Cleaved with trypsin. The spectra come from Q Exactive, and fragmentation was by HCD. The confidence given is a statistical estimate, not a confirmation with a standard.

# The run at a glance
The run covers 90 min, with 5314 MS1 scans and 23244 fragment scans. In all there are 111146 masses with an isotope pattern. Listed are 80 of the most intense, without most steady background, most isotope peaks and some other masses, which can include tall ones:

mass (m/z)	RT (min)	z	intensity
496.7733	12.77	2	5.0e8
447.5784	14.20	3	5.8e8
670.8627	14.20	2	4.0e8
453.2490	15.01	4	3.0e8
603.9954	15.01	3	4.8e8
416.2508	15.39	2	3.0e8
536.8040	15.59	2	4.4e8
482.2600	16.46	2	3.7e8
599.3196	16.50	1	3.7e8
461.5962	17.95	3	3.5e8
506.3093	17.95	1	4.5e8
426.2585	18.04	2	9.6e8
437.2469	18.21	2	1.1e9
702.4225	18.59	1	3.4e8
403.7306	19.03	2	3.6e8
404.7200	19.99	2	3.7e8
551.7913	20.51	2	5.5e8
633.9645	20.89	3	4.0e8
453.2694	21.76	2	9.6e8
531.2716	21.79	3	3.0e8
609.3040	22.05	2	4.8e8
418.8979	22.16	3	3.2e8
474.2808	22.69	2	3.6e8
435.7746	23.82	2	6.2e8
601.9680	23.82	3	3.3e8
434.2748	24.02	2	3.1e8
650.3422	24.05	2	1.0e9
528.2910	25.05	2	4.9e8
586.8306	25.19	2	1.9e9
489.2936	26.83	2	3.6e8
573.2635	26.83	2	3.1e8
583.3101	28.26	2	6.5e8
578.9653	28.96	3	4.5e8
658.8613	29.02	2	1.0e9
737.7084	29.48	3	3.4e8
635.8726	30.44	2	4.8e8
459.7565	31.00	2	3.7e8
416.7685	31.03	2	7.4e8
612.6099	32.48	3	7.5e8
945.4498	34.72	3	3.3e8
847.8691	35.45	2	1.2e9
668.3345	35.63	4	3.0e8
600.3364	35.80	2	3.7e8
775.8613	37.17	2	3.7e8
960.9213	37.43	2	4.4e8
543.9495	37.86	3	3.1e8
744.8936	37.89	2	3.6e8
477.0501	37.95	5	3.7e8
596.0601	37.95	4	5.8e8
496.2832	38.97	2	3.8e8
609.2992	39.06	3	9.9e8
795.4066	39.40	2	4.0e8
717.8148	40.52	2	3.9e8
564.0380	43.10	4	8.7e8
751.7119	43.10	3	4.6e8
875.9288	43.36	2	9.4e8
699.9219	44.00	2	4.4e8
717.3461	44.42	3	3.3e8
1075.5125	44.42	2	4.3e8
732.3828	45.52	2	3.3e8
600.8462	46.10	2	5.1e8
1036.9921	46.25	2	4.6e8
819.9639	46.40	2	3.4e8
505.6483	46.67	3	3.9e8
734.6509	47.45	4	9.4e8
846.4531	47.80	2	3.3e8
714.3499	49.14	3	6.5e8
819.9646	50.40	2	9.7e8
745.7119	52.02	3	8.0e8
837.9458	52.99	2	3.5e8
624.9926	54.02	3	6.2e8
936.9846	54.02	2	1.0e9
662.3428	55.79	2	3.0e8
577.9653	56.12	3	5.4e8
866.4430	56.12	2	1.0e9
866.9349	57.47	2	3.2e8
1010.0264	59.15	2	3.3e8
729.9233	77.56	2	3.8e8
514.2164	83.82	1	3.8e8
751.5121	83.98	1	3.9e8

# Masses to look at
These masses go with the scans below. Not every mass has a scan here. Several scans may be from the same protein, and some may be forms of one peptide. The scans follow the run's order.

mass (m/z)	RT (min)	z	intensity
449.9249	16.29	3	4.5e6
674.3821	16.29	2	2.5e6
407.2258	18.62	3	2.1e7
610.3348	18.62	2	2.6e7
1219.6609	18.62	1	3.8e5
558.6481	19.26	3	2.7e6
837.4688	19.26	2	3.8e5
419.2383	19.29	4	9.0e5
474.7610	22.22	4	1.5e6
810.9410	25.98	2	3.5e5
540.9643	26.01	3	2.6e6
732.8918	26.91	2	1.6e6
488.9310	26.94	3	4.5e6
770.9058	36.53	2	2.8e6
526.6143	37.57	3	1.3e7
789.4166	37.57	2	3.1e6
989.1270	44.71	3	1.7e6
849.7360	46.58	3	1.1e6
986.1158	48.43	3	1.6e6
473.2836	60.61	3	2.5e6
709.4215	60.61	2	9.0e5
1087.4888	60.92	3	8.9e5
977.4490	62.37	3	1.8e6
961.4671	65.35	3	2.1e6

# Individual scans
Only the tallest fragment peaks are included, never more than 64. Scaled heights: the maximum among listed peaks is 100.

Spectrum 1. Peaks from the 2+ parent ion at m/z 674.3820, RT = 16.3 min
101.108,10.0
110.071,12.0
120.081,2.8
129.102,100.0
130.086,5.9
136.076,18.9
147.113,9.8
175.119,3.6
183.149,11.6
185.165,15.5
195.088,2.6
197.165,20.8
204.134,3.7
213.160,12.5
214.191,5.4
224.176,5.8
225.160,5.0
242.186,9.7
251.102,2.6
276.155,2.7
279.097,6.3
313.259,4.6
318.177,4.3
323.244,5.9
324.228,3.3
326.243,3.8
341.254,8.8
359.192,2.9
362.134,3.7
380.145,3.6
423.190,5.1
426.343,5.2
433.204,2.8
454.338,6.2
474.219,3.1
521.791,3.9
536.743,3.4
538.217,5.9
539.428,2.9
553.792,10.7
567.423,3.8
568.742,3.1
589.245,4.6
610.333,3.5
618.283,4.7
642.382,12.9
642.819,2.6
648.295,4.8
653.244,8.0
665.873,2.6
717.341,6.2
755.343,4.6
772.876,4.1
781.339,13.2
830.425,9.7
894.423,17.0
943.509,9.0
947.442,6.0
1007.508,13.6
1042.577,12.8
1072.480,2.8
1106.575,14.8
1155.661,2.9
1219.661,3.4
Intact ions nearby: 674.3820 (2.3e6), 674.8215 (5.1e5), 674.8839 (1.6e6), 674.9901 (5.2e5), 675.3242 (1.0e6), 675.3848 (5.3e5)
Matched peaks:
129.102,y1-H2O
894.423,y7
1106.575,y9
1007.508,y8
781.339,y6
642.382,prec-CH4SO^2
1042.577,y9-CH4SO
553.792,y9^2
101.108,a1
147.113,y1
830.425,y7-CH4SO
242.186,b2
943.509,y8-CH4SO
341.254,b3
653.244,y5
454.338,b4
717.341,y6-CH4SO
323.244,b3-H2O
130.086,y1-NH3
538.217,y4
224.176,b2-H2O
214.191,a2
426.343,a4
423.190,y3
225.160,b2-NH3
313.259,a3
589.245,y5-CH4SO
521.791,y9-CH4SO^2
567.423,b5
326.243,internal IVI
610.333,y10^2
1219.661,y10
324.228,b3-NH3
474.219,y4-CH4SO
1155.661,y10-CH4SO
539.428,a5
359.192,y3-CH4SO
276.155,y2
665.873,prec-NH3^2
Rank 1: KIVILKDDM[Oxidation]EK (firm, 99%)
Source protein: DUF1911 domain-containing protein (Cthe_1196, A3DEP9, Acetivibrio thermocellus)
Probable second peptide in the scan: YDTVHGQFKGEISQDNGK (3+, m/z 674.99): y2 204.134, b2 279.097, y3 318.177, b3 380.145, y4 433.204, y6 648.295, y9 947.442

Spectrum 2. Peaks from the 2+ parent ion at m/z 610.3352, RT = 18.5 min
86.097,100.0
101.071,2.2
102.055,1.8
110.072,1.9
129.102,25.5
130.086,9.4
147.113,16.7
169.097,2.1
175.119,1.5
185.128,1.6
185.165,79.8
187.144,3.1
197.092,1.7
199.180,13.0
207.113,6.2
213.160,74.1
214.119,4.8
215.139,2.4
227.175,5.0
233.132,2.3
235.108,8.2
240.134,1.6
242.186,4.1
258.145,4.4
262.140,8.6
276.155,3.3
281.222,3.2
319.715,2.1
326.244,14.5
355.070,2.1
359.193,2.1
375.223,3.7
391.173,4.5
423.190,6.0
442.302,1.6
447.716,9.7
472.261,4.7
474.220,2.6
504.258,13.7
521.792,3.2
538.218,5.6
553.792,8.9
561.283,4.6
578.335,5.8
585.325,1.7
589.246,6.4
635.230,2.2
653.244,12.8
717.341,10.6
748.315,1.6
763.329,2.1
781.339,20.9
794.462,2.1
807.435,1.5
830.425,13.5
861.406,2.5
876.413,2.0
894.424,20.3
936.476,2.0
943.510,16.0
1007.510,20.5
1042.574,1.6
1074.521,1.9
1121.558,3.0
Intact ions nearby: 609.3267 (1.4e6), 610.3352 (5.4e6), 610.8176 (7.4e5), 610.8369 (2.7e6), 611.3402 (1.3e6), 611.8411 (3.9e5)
Against scan 1, the neutral mass is about 128.09 Da lighter. Recurring here: that scan's y2, y3, y4, y5, y6, y7, y8 and y9^2. Shifted by that mass: that scan's b3 to 213.160 (b2 here), b4 to 326.244 (b3 here).
Matched peaks:
86.097,immonium L/I
185.165,a2
213.160,b2
129.102,y1-H2O
781.339,y6
1007.510,y8
894.424,y7
147.113,y1
943.510,y8-CH4SO
326.244,b3
504.258,y8^2
830.425,y7-CH4SO
199.180,internal IL-CO
653.244,y5
717.341,y6-CH4SO
447.716,y7^2
130.086,y1-NH3
553.792,y9^2
589.246,y5-CH4SO
423.190,y3
578.335,prec-CH4SO^2
538.218,y4
227.175,internal IL
472.261,y8-CH4SO^2
391.173,y6^2
258.145,y2-H2O
242.186,internal LK
276.155,y2
521.792,y9-CH4SO^2
474.220,y4-CH4SO
635.230,y5-H2O
763.329,y6-H2O
359.193,y3-CH4SO
876.413,y7-H2O
102.055,immonium E
1042.574,y9-CH4SO
Rank 1: IVILKDDM[Oxidation]EK (firm, 99%)
Source protein: DUF1911 domain-containing protein (Cthe_1196, A3DEP9, Acetivibrio thermocellus)

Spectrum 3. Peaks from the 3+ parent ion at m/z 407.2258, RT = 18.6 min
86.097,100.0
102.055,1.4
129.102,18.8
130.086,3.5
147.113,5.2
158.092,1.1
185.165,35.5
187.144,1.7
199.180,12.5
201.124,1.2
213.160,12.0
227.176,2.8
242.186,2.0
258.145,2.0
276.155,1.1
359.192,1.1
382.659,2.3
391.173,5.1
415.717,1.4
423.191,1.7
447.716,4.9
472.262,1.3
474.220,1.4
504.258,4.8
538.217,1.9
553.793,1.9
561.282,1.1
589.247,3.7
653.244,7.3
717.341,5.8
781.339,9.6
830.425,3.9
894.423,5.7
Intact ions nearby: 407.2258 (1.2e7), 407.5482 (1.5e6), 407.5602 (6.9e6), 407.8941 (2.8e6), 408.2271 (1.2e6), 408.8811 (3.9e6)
Same neutral mass as scan 2, in a different charge state and at about the same time. The peaks in common include scan 2's y4, y5, y6, y6^2, y7, y7^2, y8^2 and y9^2.
Matched peaks:
86.097,immonium L/I
185.165,a2
129.102,y1-H2O
199.180,internal IL-CO
213.160,b2
781.339,y6
653.244,y5
717.341,y6-CH4SO
894.423,y7
147.113,y1
391.173,y6^2
447.716,y7^2
504.258,y8^2
830.425,y7-CH4SO
589.247,y5-CH4SO
130.086,y1-NH3
227.176,internal IL
382.659,y6-NH3^2
242.186,internal LK
258.145,y2-H2O
553.793,y9^2
538.217,y4
423.191,y3
415.717,y7-CH4SO^2
102.055,immonium E
474.220,y4-CH4SO
472.262,y8-CH4SO^2
276.155,y2
359.192,y3-CH4SO
Rank 1: IVILKDDM[Oxidation]EK (firm, 98%)
Source protein: DUF1911 domain-containing protein (Cthe_1196, A3DEP9, Acetivibrio thermocellus)

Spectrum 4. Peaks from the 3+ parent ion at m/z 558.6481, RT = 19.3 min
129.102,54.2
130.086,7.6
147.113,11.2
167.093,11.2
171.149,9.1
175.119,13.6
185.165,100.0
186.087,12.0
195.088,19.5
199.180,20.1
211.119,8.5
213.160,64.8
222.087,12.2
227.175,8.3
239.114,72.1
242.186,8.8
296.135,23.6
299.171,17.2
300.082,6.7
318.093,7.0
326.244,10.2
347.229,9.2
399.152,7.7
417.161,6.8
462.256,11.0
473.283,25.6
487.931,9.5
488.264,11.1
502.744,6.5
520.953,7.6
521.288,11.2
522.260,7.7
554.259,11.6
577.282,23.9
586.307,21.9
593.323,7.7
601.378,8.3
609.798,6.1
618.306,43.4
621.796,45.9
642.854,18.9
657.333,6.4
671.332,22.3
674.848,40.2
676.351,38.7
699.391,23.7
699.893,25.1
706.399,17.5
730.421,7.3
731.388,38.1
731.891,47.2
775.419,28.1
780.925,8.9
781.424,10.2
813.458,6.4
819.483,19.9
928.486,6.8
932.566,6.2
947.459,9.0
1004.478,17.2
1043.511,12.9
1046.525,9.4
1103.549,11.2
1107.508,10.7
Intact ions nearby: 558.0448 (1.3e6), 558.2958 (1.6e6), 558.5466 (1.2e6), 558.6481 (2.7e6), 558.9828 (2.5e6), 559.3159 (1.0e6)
Against scan 2, the neutral mass is about 454.27 Da heavier. Shared peaks include that scan's b2 and b3. Moved by the same mass, divided by the ion's charge: scan 2's y1 to 601.378 (y5 here), y2 to 730.421 (y6 here), y5 to 1107.508 (y9 here), y6^2 to 618.306 (y10^2 here), y7^2 to 674.848 (y11^2 here).
Matched peaks:
185.165,a2
213.160,b2
731.891,y12^2 iso1
618.306,y10^2
674.848,y11^2
731.388,y12^2
473.283,y4
699.893,y12-CH4SO^2 iso1
699.391,y12-CH4SO^2
586.307,y10-CH4SO^2
642.854,y11-CH4SO^2
175.119,y1
1043.511,y9-CH4SO
554.259,y9^2
521.288,y13^3 iso1
488.264,y12^3 iso1
1107.508,y9
781.424,y13^2 iso1
326.244,b3
487.931,y12^3
780.925,y13^2
601.378,y5
522.260,y9-CH4SO^2
520.953,y13^3
730.421,y6
928.486,y8-CH4SO
813.458,y7-CH4SO
609.798,y10-NH3^2
Rank 1: IVILKDDM[Oxidation]EKGIQR (firm, 99%)
Source protein: DUF1911 domain-containing protein (Cthe_1196, A3DEP9, Acetivibrio thermocellus)
Probable second peptide in the scan: NAIIISPHPR (2+, m/z 559.33): b2 186.087, b3 299.171, y6 706.399, y7 819.483, y8 932.566

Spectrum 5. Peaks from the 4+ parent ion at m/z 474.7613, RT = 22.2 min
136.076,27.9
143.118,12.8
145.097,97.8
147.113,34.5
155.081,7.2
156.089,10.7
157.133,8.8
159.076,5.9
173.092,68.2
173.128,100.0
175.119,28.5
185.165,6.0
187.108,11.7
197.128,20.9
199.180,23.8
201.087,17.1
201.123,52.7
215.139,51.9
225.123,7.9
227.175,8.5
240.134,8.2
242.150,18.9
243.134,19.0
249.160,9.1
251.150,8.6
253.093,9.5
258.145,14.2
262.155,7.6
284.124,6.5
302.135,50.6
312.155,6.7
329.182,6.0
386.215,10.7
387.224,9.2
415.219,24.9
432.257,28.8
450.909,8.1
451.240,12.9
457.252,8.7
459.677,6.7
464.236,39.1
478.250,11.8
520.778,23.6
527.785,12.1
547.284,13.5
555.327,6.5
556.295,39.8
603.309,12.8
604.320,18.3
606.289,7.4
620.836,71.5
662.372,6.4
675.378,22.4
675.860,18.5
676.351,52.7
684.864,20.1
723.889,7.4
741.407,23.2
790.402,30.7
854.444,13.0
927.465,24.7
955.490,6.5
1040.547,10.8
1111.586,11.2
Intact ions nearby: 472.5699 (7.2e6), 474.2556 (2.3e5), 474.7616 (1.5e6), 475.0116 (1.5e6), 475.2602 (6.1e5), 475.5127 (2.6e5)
Matched peaks: none made
Rank 1: no confident match

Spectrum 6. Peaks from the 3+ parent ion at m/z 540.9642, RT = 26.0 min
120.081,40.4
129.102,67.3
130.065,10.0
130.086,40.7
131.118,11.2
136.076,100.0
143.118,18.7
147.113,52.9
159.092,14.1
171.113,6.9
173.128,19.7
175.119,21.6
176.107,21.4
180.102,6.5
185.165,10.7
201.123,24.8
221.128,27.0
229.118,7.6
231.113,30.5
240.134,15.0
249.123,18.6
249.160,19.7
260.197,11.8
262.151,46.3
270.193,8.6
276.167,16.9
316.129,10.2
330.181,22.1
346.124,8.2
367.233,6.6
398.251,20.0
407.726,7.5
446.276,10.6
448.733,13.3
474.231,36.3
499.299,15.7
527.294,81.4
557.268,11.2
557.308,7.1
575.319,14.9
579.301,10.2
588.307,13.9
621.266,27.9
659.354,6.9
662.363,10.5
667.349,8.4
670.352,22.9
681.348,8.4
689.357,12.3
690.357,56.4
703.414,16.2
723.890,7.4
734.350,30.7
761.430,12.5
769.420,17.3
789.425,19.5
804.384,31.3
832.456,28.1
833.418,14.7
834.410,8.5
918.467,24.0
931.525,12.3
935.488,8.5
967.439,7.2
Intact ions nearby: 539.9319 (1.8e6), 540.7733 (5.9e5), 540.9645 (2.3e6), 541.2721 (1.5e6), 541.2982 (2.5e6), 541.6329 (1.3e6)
Matched peaks:
136.076,immonium Y
527.294,b4
129.102,y1-H2O
690.357,b5
147.113,y1
130.086,y1-NH3
832.456,y6
201.123,internal VE-CO
918.467,b7
398.251,b3
789.425,b6
703.414,y5
499.299,a4
575.319,y4
159.092,immonium W
588.307,b9^2
761.430,a6
931.525,y7
260.197,y2
446.276,y3
662.363,a5
579.301,b9-H2O^2
316.129,internal EW
270.193,b2
681.348,b10^2
667.349,y10-H2O^2
229.118,internal VE
407.726,y6-H2O^2
723.890,y11-H2O^2
557.308,y4-H2O
Rank 1: RLQQ[Deamidated]YVEKEWIK (good, 95%)
Source protein: a variant or close relative of DUF1911 domain-containing protein (Cthe_1196, A3DEP9, Acetivibrio thermocellus)

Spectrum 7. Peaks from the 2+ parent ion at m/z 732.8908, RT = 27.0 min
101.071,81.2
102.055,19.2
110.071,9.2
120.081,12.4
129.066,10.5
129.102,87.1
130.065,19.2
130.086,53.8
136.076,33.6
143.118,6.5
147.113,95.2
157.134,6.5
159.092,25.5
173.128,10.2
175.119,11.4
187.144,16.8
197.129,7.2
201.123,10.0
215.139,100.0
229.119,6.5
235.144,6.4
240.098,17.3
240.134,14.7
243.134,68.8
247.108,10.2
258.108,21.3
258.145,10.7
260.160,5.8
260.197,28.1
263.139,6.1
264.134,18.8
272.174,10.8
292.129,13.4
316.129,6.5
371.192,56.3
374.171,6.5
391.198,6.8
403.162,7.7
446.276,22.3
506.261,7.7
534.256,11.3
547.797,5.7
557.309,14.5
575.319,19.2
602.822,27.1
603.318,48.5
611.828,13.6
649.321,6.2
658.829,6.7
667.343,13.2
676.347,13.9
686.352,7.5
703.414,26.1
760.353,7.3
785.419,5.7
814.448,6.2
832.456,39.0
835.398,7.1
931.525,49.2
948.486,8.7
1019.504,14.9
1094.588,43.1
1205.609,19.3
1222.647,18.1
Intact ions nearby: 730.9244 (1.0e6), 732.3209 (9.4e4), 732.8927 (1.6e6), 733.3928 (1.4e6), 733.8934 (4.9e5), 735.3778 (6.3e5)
Relative to scan 6, this peptide measures about 156.10 Da lighter. Recurring here: that scan's y1, y2, y3, y4, y5, y6 and y7. Shifted by that mass: scan 6's b4 to 371.192 (b3 here), b5 to 534.256 (b4 here).
Matched peaks:
215.139,a2
147.113,y1
129.102,y1-H2O
101.071,immonium Q
243.134,b2
371.192,b3
130.086,y1-NH3
931.525,y7
603.318,y9-NH3^2
1094.588,y8
832.456,y6
136.076,immonium Y
260.197,y2
602.822,y9-H2O^2
703.414,y5
159.092,immonium W
446.276,y3
258.108,internal Q[Deamidated]Q
102.055,immonium E
575.319,y4
264.134,internal QY-CO
1222.647,y9
1019.504,b8
240.134,internal EK-H2O
557.309,y4-H2O
676.347,y10^2
611.828,y9^2
292.129,internal QY
667.343,y10-H2O^2
534.256,b4
258.145,internal EK
201.123,internal VE-CO
506.261,a4
391.198,internal QYV
316.129,internal EW
229.119,internal VE
235.144,internal YV-CO
814.448,y6-H2O
263.139,internal YV
547.797,y8^2
Rank 1: LQ[Deamidated]QYVEKEWIK (firm, 99%)
Source protein: a variant or close relative of DUF1911 domain-containing protein (Cthe_1196, A3DEP9, Acetivibrio thermocellus)

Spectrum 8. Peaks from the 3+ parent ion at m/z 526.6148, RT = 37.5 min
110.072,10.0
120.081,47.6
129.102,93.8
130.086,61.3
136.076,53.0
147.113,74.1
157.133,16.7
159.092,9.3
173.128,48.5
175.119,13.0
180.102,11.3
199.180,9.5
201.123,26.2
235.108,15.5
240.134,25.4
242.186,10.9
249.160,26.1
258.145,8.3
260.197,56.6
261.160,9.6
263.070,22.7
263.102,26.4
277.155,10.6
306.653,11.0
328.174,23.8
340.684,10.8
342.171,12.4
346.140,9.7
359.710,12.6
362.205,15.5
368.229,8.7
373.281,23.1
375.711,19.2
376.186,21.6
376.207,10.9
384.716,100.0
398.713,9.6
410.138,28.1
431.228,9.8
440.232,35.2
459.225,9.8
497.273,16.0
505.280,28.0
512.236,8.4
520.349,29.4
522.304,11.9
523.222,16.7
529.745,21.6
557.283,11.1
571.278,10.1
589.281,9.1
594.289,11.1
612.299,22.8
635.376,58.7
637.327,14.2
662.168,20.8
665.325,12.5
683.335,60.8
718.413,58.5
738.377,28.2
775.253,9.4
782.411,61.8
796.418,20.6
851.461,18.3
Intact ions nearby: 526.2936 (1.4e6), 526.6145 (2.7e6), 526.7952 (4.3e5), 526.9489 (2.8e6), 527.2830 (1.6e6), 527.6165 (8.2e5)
Matched peaks:
129.102,y1-H2O
147.113,y1
782.411,y6
130.086,y1-NH3
683.335,b6
635.376,y5
718.413,y6-CH4SO
260.197,y2
120.081,immonium F
520.349,y4
410.138,internal M[Oxidation]DF
505.280,prec-CH4SO^3
240.134,b2
373.281,y3
612.299,b5
376.186,internal DFL
529.745,b9^2
796.418,b7
523.222,internal LM[Oxidation]DF
497.273,b4
665.325,b6-H2O
342.171,b6^2
594.289,b5-H2O
306.653,b5^2
242.186,y2-H2O
398.713,b7^2
368.229,b3
Rank 1: [Gln->pyro-Glu]-QKKEDALM[Oxidation]DFLLK (firm, 99%)
Source protein: DUF1911 domain-containing protein (Cthe_1196, A3DEP9, Acetivibrio thermocellus)

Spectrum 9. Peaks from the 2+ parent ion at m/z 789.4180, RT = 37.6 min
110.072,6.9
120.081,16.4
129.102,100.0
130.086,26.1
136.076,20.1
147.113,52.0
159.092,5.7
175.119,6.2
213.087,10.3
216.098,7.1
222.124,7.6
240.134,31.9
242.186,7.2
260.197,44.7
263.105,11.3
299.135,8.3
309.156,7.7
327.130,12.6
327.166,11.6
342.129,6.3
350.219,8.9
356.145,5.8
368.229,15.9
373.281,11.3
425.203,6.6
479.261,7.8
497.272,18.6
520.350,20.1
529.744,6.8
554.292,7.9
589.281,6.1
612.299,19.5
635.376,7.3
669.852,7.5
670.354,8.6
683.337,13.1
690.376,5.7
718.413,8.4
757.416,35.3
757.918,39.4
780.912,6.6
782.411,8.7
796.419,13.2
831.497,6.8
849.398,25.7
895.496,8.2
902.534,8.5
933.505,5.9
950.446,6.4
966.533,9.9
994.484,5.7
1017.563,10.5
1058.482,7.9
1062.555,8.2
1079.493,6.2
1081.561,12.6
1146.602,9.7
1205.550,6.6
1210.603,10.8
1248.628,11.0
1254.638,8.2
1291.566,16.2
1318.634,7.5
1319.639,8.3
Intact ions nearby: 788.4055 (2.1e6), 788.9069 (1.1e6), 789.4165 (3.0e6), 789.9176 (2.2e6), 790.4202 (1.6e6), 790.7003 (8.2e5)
The same neutral mass as scan 8, in a different charge state and at about the same time. The peaks in common include scan 8's b7, b9^2, y1, y2, y3, y4, y5 and y6.
Matched peaks:
129.102,y1-H2O
147.113,y1
260.197,y2
757.918,prec-CH4SO^2 iso1
757.416,prec-CH4SO^2
240.134,b2
130.086,y1-NH3
520.350,y4
612.299,b5
497.272,b4
120.081,immonium F
368.229,b3
796.419,b7
683.337,b6
1081.561,y9
373.281,y3
1210.603,y10
1017.563,y9-CH4SO
966.533,y8
1146.602,y10-CH4SO
350.219,b3-H2O
782.411,y6
670.354,y11^2 iso1
902.534,y8-CH4SO
718.413,y6-CH4SO
1319.639,b11 iso1
1254.638,b11-CH4SO
895.496,y7
1058.482,b9
479.261,b4-H2O
222.124,b2-H2O
669.852,y11^2
1318.634,b11
635.376,y5
242.186,y2-H2O
529.744,b9^2
831.497,y7-CH4SO
1205.550,b10
994.484,b9-CH4SO
Rank 1: [Gln->pyro-Glu]-QKKEDALM[Oxidation]DFLLK (firm, 99%)
Source protein: DUF1911 domain-containing protein (Cthe_1196, A3DEP9, Acetivibrio thermocellus)

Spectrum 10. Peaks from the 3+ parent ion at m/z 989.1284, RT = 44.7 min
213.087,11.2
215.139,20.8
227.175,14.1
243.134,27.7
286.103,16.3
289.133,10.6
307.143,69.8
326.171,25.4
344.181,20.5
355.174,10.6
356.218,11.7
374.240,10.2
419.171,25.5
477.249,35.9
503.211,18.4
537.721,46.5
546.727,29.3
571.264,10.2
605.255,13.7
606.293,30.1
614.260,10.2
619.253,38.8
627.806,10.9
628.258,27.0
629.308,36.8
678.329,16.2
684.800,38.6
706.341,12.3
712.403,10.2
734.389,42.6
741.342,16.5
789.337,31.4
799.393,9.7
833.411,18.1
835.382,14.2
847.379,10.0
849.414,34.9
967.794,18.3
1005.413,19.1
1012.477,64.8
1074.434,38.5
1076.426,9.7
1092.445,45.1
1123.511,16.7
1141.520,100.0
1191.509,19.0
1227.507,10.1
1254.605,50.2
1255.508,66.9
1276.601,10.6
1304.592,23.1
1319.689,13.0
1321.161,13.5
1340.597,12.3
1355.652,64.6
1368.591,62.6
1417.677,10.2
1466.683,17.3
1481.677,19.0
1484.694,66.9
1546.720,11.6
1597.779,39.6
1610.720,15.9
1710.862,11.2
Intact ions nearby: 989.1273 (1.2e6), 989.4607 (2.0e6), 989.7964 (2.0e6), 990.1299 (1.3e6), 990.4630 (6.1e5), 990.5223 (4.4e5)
Matched peaks:
1141.520,y9
307.143,y2
1255.508,b10
1484.694,y12
1012.477,y8
1355.652,y11
1368.591,b11
1254.605,y10
537.721,b9-H2O^2
1092.445,b9
734.389,y6
1597.779,y13
619.253,b10-H2O^2
684.800,b11^2
1074.434,b9-H2O
629.308,b5
477.249,y4
849.414,y7
789.337,b6
606.293,y5
546.727,b9^2
243.134,internal LE
628.258,b10^2
419.171,b3
326.171,internal DPL
1304.592,b11-CH4SO
215.139,internal TI
344.181,internal LET
1005.413,b8
1481.677,b12
1191.509,b10-CH4SO
503.211,b8^2
967.794,prec-CH4SO^3
1466.683,y12-H2O
1123.511,y9-H2O
741.342,b12^2
678.329,y11^2
1610.720,b13
227.175,internal LL
1340.597,a11
356.218,internal LLE
1546.720,b13-CH4SO
1710.862,y14
213.087,internal DP
627.806,y10^2
289.133,y2-H2O
355.174,b3-CH4SO
1417.677,b12-CH4SO
571.264,y9^2
1227.507,a10
847.379,b14-H2O^2
799.393,y13^2
Rank 1: M[Oxidation]RDPLC[Carbamidomethyl]SESYLLETIEYDKEGIC[Carbamidomethyl]K (firm, 99%)
Source protein: DUF1911 domain-containing protein (Cthe_1196, A3DEP9, Acetivibrio thermocellus)

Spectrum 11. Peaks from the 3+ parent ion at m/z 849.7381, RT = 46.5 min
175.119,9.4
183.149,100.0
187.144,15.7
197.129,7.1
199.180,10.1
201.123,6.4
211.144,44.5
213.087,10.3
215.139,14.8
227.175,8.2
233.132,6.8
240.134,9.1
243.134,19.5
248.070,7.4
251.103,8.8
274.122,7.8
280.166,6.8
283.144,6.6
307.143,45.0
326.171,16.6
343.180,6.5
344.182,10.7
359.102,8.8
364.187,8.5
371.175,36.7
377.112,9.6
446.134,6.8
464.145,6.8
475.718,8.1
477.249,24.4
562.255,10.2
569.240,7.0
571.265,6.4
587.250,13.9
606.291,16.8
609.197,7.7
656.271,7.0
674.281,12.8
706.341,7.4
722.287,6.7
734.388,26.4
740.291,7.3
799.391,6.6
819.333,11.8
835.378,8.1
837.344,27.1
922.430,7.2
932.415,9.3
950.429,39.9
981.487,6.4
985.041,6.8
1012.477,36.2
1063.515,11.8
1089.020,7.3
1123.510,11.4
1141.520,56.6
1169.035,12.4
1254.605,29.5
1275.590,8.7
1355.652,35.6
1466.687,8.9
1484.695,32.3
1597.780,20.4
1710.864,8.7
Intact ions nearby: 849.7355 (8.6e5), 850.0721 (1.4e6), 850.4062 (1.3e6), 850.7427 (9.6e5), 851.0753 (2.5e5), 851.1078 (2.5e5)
Relative to scan 10, the neutral mass is about 418.17 Da lighter. The peaks in common include that scan's y9, y9^2, y10, y11, y12, y13, y13^2 and y14. Moved by the same mass: scan 10's b5 to 211.144 (b2 here), b6 to 371.175 (b3 here), b8 to 587.250 (b5 here), b9 to 674.281 (b6 here), b10 to 837.344 (b7 here).
Matched peaks:
183.149,a2
1141.520,y9
307.143,y2
211.144,b2
950.429,b8
371.175,b3
1012.477,y8
1355.652,y11
1484.695,y12
1254.605,y10
837.344,b7
734.388,y6
477.249,y4
1597.780,y13
243.134,internal LE
606.291,y5
326.171,internal LET-H2O
187.144,internal TI-CO
215.139,internal TI
587.250,b5
674.281,b6
1169.035,y19^2
1063.515,b9
819.333,b7-H2O
1123.510,y9-H2O
344.182,internal LET
562.255,y9-H2O^2
199.180,internal LL-CO
377.112,internal C[Carbamidomethyl]SE
932.415,b8-H2O
1466.687,y12-H2O
359.102,internal C[Carbamidomethyl]SE-H2O
251.103,internal SY
1710.864,y14
1275.590,b11-H2O
364.187,internal SYL
227.175,internal LL
274.122,internal LC[Carbamidomethyl]
248.070,internal C[Carbamidomethyl]S
1089.020,y18^2
922.430,a8
197.129,internal TI-H2O
569.240,b5-H2O
656.271,b6-H2O
464.145,internal C[Carbamidomethyl]SES
799.391,y13^2
343.180,a3
571.265,y9^2
Rank 1: PLC[Carbamidomethyl]SESYLLETIEYDKEGIC[Carbamidomethyl]K (firm, 99%)
Source protein: DUF1911 domain-containing protein (Cthe_1196, A3DEP9, Acetivibrio thermocellus)

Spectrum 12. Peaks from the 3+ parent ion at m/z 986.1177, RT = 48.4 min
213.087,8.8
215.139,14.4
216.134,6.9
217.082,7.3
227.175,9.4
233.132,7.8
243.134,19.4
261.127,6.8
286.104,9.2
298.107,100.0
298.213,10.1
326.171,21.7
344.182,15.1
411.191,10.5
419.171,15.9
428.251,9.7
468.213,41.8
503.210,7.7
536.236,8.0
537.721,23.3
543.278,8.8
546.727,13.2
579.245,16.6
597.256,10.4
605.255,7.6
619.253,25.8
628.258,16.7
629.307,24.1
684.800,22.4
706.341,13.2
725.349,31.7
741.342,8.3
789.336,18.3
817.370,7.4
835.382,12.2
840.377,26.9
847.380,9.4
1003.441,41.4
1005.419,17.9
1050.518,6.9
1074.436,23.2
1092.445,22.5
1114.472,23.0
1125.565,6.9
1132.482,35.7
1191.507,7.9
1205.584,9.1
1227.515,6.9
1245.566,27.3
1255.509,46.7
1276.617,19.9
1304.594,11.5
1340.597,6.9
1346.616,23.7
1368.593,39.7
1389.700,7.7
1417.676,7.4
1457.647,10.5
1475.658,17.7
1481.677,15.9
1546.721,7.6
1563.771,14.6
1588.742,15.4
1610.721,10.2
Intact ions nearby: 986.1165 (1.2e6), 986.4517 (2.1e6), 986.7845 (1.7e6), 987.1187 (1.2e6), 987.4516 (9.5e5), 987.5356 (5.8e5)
Against scan 10, the neutral mass is about 9.03 Da lighter. Recurring here: scan 10's b9^2, b10, b10^2, b11, b11^2, b12, b12^2 and b13. Shifted by that mass: scan 10's y2 to 298.107, y4 to 468.213, y5 to 597.256, y6 to 725.349, y7 to 840.377.
Matched peaks:
298.107,y2
1255.509,b10
468.213,y4
1003.441,y8
1368.593,b11
1132.482,y9
725.349,y6
1245.566,y10
840.377,y7
619.253,b10-H2O^2
629.307,b5
1346.616,y11
537.721,b9-H2O^2
1074.436,b9-H2O
1114.472,y9-H2O
1092.445,b9
684.800,b11^2
326.171,internal DPL
243.134,internal LE
789.336,b6
1005.419,b8
1475.658,y12
628.258,b10^2
579.245,y5-H2O
419.171,b3
1481.677,b12
1588.742,y13
344.182,internal LET
215.139,internal TI
546.727,b9^2
1304.594,b11-CH4SO
411.191,y3
1457.647,y12-H2O
597.256,y5
1610.721,b13
428.251,internal KEGI
227.175,internal LL
847.380,b14-H2O^2
213.087,internal DP
741.342,b12^2
536.236,internal EYDK
1191.507,b10-CH4SO
503.210,b8^2
1546.721,b13-CH4SO
1417.676,b12-CH4SO
217.082,internal SE
1227.515,a10
1340.597,a11
Rank 1: M[Oxidation]RDPLC[Carbamidomethyl]SESYLLETIEYDKEGIC[Trioxidation]K (good, 90%)
Source protein: DUF1911 domain-containing protein (Cthe_1196, A3DEP9, Acetivibrio thermocellus)

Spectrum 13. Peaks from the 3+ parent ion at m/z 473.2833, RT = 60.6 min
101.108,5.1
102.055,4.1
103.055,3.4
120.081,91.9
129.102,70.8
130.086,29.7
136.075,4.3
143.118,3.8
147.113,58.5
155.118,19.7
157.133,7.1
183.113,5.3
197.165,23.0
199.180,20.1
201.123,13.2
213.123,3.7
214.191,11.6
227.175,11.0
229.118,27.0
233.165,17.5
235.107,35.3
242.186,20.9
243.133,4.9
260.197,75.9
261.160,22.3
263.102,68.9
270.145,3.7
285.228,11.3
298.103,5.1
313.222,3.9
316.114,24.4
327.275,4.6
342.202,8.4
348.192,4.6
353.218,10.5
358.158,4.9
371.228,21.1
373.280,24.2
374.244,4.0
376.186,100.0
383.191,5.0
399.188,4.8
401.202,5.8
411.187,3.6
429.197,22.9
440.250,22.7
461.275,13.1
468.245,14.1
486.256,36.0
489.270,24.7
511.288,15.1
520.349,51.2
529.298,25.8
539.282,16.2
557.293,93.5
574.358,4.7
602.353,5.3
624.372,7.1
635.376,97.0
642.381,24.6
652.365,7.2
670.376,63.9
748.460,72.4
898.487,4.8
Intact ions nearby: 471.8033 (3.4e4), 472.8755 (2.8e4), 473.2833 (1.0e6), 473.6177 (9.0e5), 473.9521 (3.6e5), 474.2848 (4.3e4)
Matched peaks:
376.186,internal IDF
635.376,y5
557.293,b5
120.081,immonium F
260.197,y2
748.460,y6
129.102,y1-H2O
263.102,internal DF
670.376,b6
147.113,y1
520.349,y4
486.256,b4
235.107,internal DF-CO
130.086,y1-NH3
229.118,internal ID
529.298,a5
489.270,internal LIDF
642.381,a6
316.114,internal EDA
373.280,y3
429.197,internal IEDA
261.160,internal FL
371.228,b3
242.186,b2
199.180,internal LI-CO
233.165,internal FL-CO
539.282,b5-H2O
468.245,b4-H2O
201.123,internal ID-CO
214.191,a2
227.175,internal LI
353.218,b3-H2O
342.202,internal LID
652.365,b6-H2O
298.103,internal EDA-H2O
101.108,a1
358.158,internal IED
243.133,internal IE
898.487,b8
102.055,immonium E
374.244,internal FLL
270.145,b5-H2O^2
Rank 1: KIEDALIDFLLK (firm, 99%)
Source protein: a variant or close relative of DUF1911 domain-containing protein (Cthe_1196, A3DEP9, Acetivibrio thermocellus)

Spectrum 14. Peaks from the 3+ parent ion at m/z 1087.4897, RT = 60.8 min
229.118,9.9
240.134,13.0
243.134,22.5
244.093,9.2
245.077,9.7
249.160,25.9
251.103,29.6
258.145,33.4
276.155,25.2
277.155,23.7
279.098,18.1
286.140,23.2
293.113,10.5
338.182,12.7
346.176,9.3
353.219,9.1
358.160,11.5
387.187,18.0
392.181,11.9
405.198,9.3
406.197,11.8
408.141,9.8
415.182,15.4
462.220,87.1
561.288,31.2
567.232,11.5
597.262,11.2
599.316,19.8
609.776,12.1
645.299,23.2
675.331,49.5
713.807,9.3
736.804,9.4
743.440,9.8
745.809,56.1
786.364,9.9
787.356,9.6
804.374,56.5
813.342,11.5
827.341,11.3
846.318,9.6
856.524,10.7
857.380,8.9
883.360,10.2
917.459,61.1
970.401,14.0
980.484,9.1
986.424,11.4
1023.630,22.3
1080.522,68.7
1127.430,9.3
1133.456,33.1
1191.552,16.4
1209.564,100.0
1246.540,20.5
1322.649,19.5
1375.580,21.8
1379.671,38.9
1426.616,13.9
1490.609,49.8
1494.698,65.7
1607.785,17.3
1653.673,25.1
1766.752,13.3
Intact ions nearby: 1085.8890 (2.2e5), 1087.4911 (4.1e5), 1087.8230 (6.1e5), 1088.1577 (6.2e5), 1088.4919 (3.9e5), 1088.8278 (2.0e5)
Matched peaks:
1209.564,y10
462.220,y4
1080.522,y9
1494.698,y13
917.459,y8
804.374,y7
745.809,b13^2
1490.609,b13
675.331,y6
1379.671,y12
258.145,y2-H2O
1133.456,b10
561.288,y5
251.103,b2
249.160,internal YL-CO
276.155,y2
1653.673,b14
277.155,internal YL
645.299,b6
286.140,internal LN[Deamidated]G
243.134,internal IE
1375.580,b12
1246.540,b11
1322.649,y11
279.098,internal DY
387.187,y3-H2O
1607.785,y14
1191.552,y10-H2O
415.182,internal N[Deamidated]GIE
1426.616,b13-CH4SO
1766.752,b15
392.181,internal DYL
406.197,internal IEY
358.160,internal IED
567.232,b10^2
986.424,b9
827.341,b14^2
293.113,internal EY
229.118,internal LN[Deamidated]
786.364,y7-H2O
408.141,internal EDY
245.077,internal DE
736.804,b13-H2O^2
405.198,y3
346.176,b3-H2O
244.093,internal EN
857.380,b8
Rank 1: YSLGSHPDEM[Oxidation]IEDYLN[Deamidated]GIEYLENVGEEK (firm, 99%)
Source protein: DUF1911 domain-containing protein (Cthe_1196, A3DEP9, Acetivibrio thermocellus)

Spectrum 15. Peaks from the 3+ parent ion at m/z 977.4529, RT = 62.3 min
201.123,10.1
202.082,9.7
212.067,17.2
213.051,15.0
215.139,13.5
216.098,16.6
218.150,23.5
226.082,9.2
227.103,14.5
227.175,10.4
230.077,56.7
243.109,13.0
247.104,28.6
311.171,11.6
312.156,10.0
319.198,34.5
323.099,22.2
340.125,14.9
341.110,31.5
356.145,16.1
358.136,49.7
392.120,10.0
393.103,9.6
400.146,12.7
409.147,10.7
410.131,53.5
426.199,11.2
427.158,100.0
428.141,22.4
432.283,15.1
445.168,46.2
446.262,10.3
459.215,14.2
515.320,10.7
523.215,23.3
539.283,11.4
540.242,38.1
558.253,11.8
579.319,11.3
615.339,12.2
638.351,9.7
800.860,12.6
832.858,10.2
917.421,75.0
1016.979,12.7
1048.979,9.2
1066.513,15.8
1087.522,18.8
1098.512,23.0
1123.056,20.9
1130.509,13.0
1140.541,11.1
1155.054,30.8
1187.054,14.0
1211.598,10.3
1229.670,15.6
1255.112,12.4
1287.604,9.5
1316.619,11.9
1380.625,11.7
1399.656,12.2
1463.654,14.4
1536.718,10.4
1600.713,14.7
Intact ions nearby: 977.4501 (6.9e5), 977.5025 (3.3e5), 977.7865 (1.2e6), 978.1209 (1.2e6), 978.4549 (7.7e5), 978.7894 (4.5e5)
Matched peaks:
427.158,b4-H2O
230.077,b2
358.136,b3
445.168,b4
540.242,b5-H2O
319.198,y3
341.110,b3-NH3
1155.054,y19-CH4SO^2
218.150,y2
1098.512,y18-CH4SO^2
428.141,b4-NH3
212.067,b2-H2O
216.098,internal QS
432.283,y4
213.051,b2-NH3
340.125,b3-H2O
1600.713,y13-CH4SO
1463.654,y12-CH4SO
1187.054,y19^2
215.139,internal LT
243.109,internal NQ
1130.509,y18^2
1016.979,y17-CH4SO^2
800.860,y13-CH4SO^2
1399.656,y23-NH3^2
558.253,b5
579.319,y5
515.320,y5-CH4SO
227.175,internal II
832.858,y13^2
201.123,y2-NH3
202.082,a2
1048.979,y17^2
Rank 1: DNQSIIYATFLHMFM[Dioxidation]YNTEM[Oxidation]LTAK (speculative, 30%); alternatively DNQSIIYATFLHM[Dioxidation]FMYNTEM[Oxidation]LTAK (speculative, 10%)
The peaks do not settle the modification site.
Source protein: DUF1911 domain-containing protein (Cthe_1196, A3DEP9, Acetivibrio thermocellus), if the peptide is right

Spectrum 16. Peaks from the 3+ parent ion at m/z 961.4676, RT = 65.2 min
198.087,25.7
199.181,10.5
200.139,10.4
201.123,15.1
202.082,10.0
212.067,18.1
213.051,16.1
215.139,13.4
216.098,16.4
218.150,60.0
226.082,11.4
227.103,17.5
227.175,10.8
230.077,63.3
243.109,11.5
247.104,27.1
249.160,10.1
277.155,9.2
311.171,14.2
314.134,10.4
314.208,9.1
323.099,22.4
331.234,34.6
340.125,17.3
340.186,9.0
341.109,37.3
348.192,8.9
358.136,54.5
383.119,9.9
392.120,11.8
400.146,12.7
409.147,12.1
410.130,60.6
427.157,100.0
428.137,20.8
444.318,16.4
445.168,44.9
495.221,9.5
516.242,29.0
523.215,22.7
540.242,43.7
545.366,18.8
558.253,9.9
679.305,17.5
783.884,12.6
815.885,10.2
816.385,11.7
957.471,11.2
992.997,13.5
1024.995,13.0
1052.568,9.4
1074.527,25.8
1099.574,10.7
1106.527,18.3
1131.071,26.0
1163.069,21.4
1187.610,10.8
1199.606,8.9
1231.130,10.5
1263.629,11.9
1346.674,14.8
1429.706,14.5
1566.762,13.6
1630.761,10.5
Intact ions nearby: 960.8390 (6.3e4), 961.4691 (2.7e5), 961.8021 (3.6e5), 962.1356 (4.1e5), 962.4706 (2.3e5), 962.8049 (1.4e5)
Matched peaks:
427.157,b4-H2O
230.077,b2
218.150,y2
358.136,b3
445.168,b4
540.242,b5-H2O
341.109,b3-NH3
198.087,internal QS-H2O
1163.069,y19^2
428.137,b4-NH3
1106.527,y18^2
212.067,b2-H2O
340.125,b3-H2O
216.098,internal QS
213.051,b2-NH3
201.123,y2-NH3
215.139,internal LT
1024.995,y17^2
816.385,b7-H2O
243.109,internal NQ
227.175,internal II
199.181,internal II-CO
200.139,y2-H2O
249.160,internal IY-CO
202.082,a2
558.253,b5
277.155,internal IY
314.208,internal SII
348.192,internal IYA
Rank 1: DNQSIIYATFLHMFMYNTEMLTAK (good, 85%)
Source protein: DUF1911 domain-containing protein (Cthe_1196, A3DEP9, Acetivibrio thermocellus)

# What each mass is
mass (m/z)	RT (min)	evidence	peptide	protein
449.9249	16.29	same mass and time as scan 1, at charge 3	KIVILKDDM[Oxidation]EK	DUF1911 domain-containing protein (A3DEP9)
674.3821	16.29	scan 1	KIVILKDDM[Oxidation]EK	DUF1911 domain-containing protein (A3DEP9)
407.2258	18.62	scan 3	IVILKDDM[Oxidation]EK	DUF1911 domain-containing protein (A3DEP9)
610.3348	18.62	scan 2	IVILKDDM[Oxidation]EK	DUF1911 domain-containing protein (A3DEP9)
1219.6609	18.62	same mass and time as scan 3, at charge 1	IVILKDDM[Oxidation]EK	DUF1911 domain-containing protein (A3DEP9)
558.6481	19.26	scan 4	IVILKDDM[Oxidation]EKGIQR	DUF1911 domain-containing protein (A3DEP9)
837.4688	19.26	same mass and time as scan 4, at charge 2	IVILKDDM[Oxidation]EKGIQR	DUF1911 domain-containing protein (A3DEP9)
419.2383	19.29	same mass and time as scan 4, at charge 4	IVILKDDM[Oxidation]EKGIQR	DUF1911 domain-containing protein (A3DEP9)
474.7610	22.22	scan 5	unassigned	-
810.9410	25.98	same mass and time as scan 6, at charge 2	RLQQ[Deamidated]YVEKEWIK	a variant or close relative of DUF1911 domain-containing protein (A3DEP9)
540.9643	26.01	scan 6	RLQQ[Deamidated]YVEKEWIK	a variant or close relative of DUF1911 domain-containing protein (A3DEP9)
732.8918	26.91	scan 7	LQ[Deamidated]QYVEKEWIK	a variant or close relative of DUF1911 domain-containing protein (A3DEP9)
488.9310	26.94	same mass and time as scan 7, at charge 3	LQ[Deamidated]QYVEKEWIK	a variant or close relative of DUF1911 domain-containing protein (A3DEP9)
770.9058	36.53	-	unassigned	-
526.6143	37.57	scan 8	[Gln->pyro-Glu]-QKKEDALM[Oxidation]DFLLK	DUF1911 domain-containing protein (A3DEP9)
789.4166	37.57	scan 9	[Gln->pyro-Glu]-QKKEDALM[Oxidation]DFLLK	DUF1911 domain-containing protein (A3DEP9)
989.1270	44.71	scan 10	M[Oxidation]RDPLC[Carbamidomethyl]SESYLLETIEYDKEGIC[Carbamidomethyl]K	DUF1911 domain-containing protein (A3DEP9)
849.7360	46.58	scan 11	PLC[Carbamidomethyl]SESYLLETIEYDKEGIC[Carbamidomethyl]K	DUF1911 domain-containing protein (A3DEP9)
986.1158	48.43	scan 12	M[Oxidation]RDPLC[Carbamidomethyl]SESYLLETIEYDKEGIC[Trioxidation]K	DUF1911 domain-containing protein (A3DEP9)
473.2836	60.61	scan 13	KIEDALIDFLLK	a variant or close relative of DUF1911 domain-containing protein (A3DEP9)
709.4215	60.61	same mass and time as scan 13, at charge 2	KIEDALIDFLLK	a variant or close relative of DUF1911 domain-containing protein (A3DEP9)
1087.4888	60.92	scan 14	YSLGSHPDEM[Oxidation]IEDYLN[Deamidated]GIEYLENVGEEK	DUF1911 domain-containing protein (A3DEP9)
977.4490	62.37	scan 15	DNQSIIYATFLHMFM[Dioxidation]YNTEM[Oxidation]LTAK (only a guess)	DUF1911 domain-containing protein (A3DEP9), if the peptide is right
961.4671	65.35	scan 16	DNQSIIYATFLHMFMYNTEMLTAK	DUF1911 domain-containing protein (A3DEP9)

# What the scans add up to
- Scans 1, 2, 3, 4, 6, 7, 8, 9, 10, 11, 12, 13, 14 and 16: 11 peptides of DUF1911 domain-containing protein (Cthe_1196, A3DEP9, Acetivibrio thermocellus) or of its close relatives. Scan 15 may belong here too.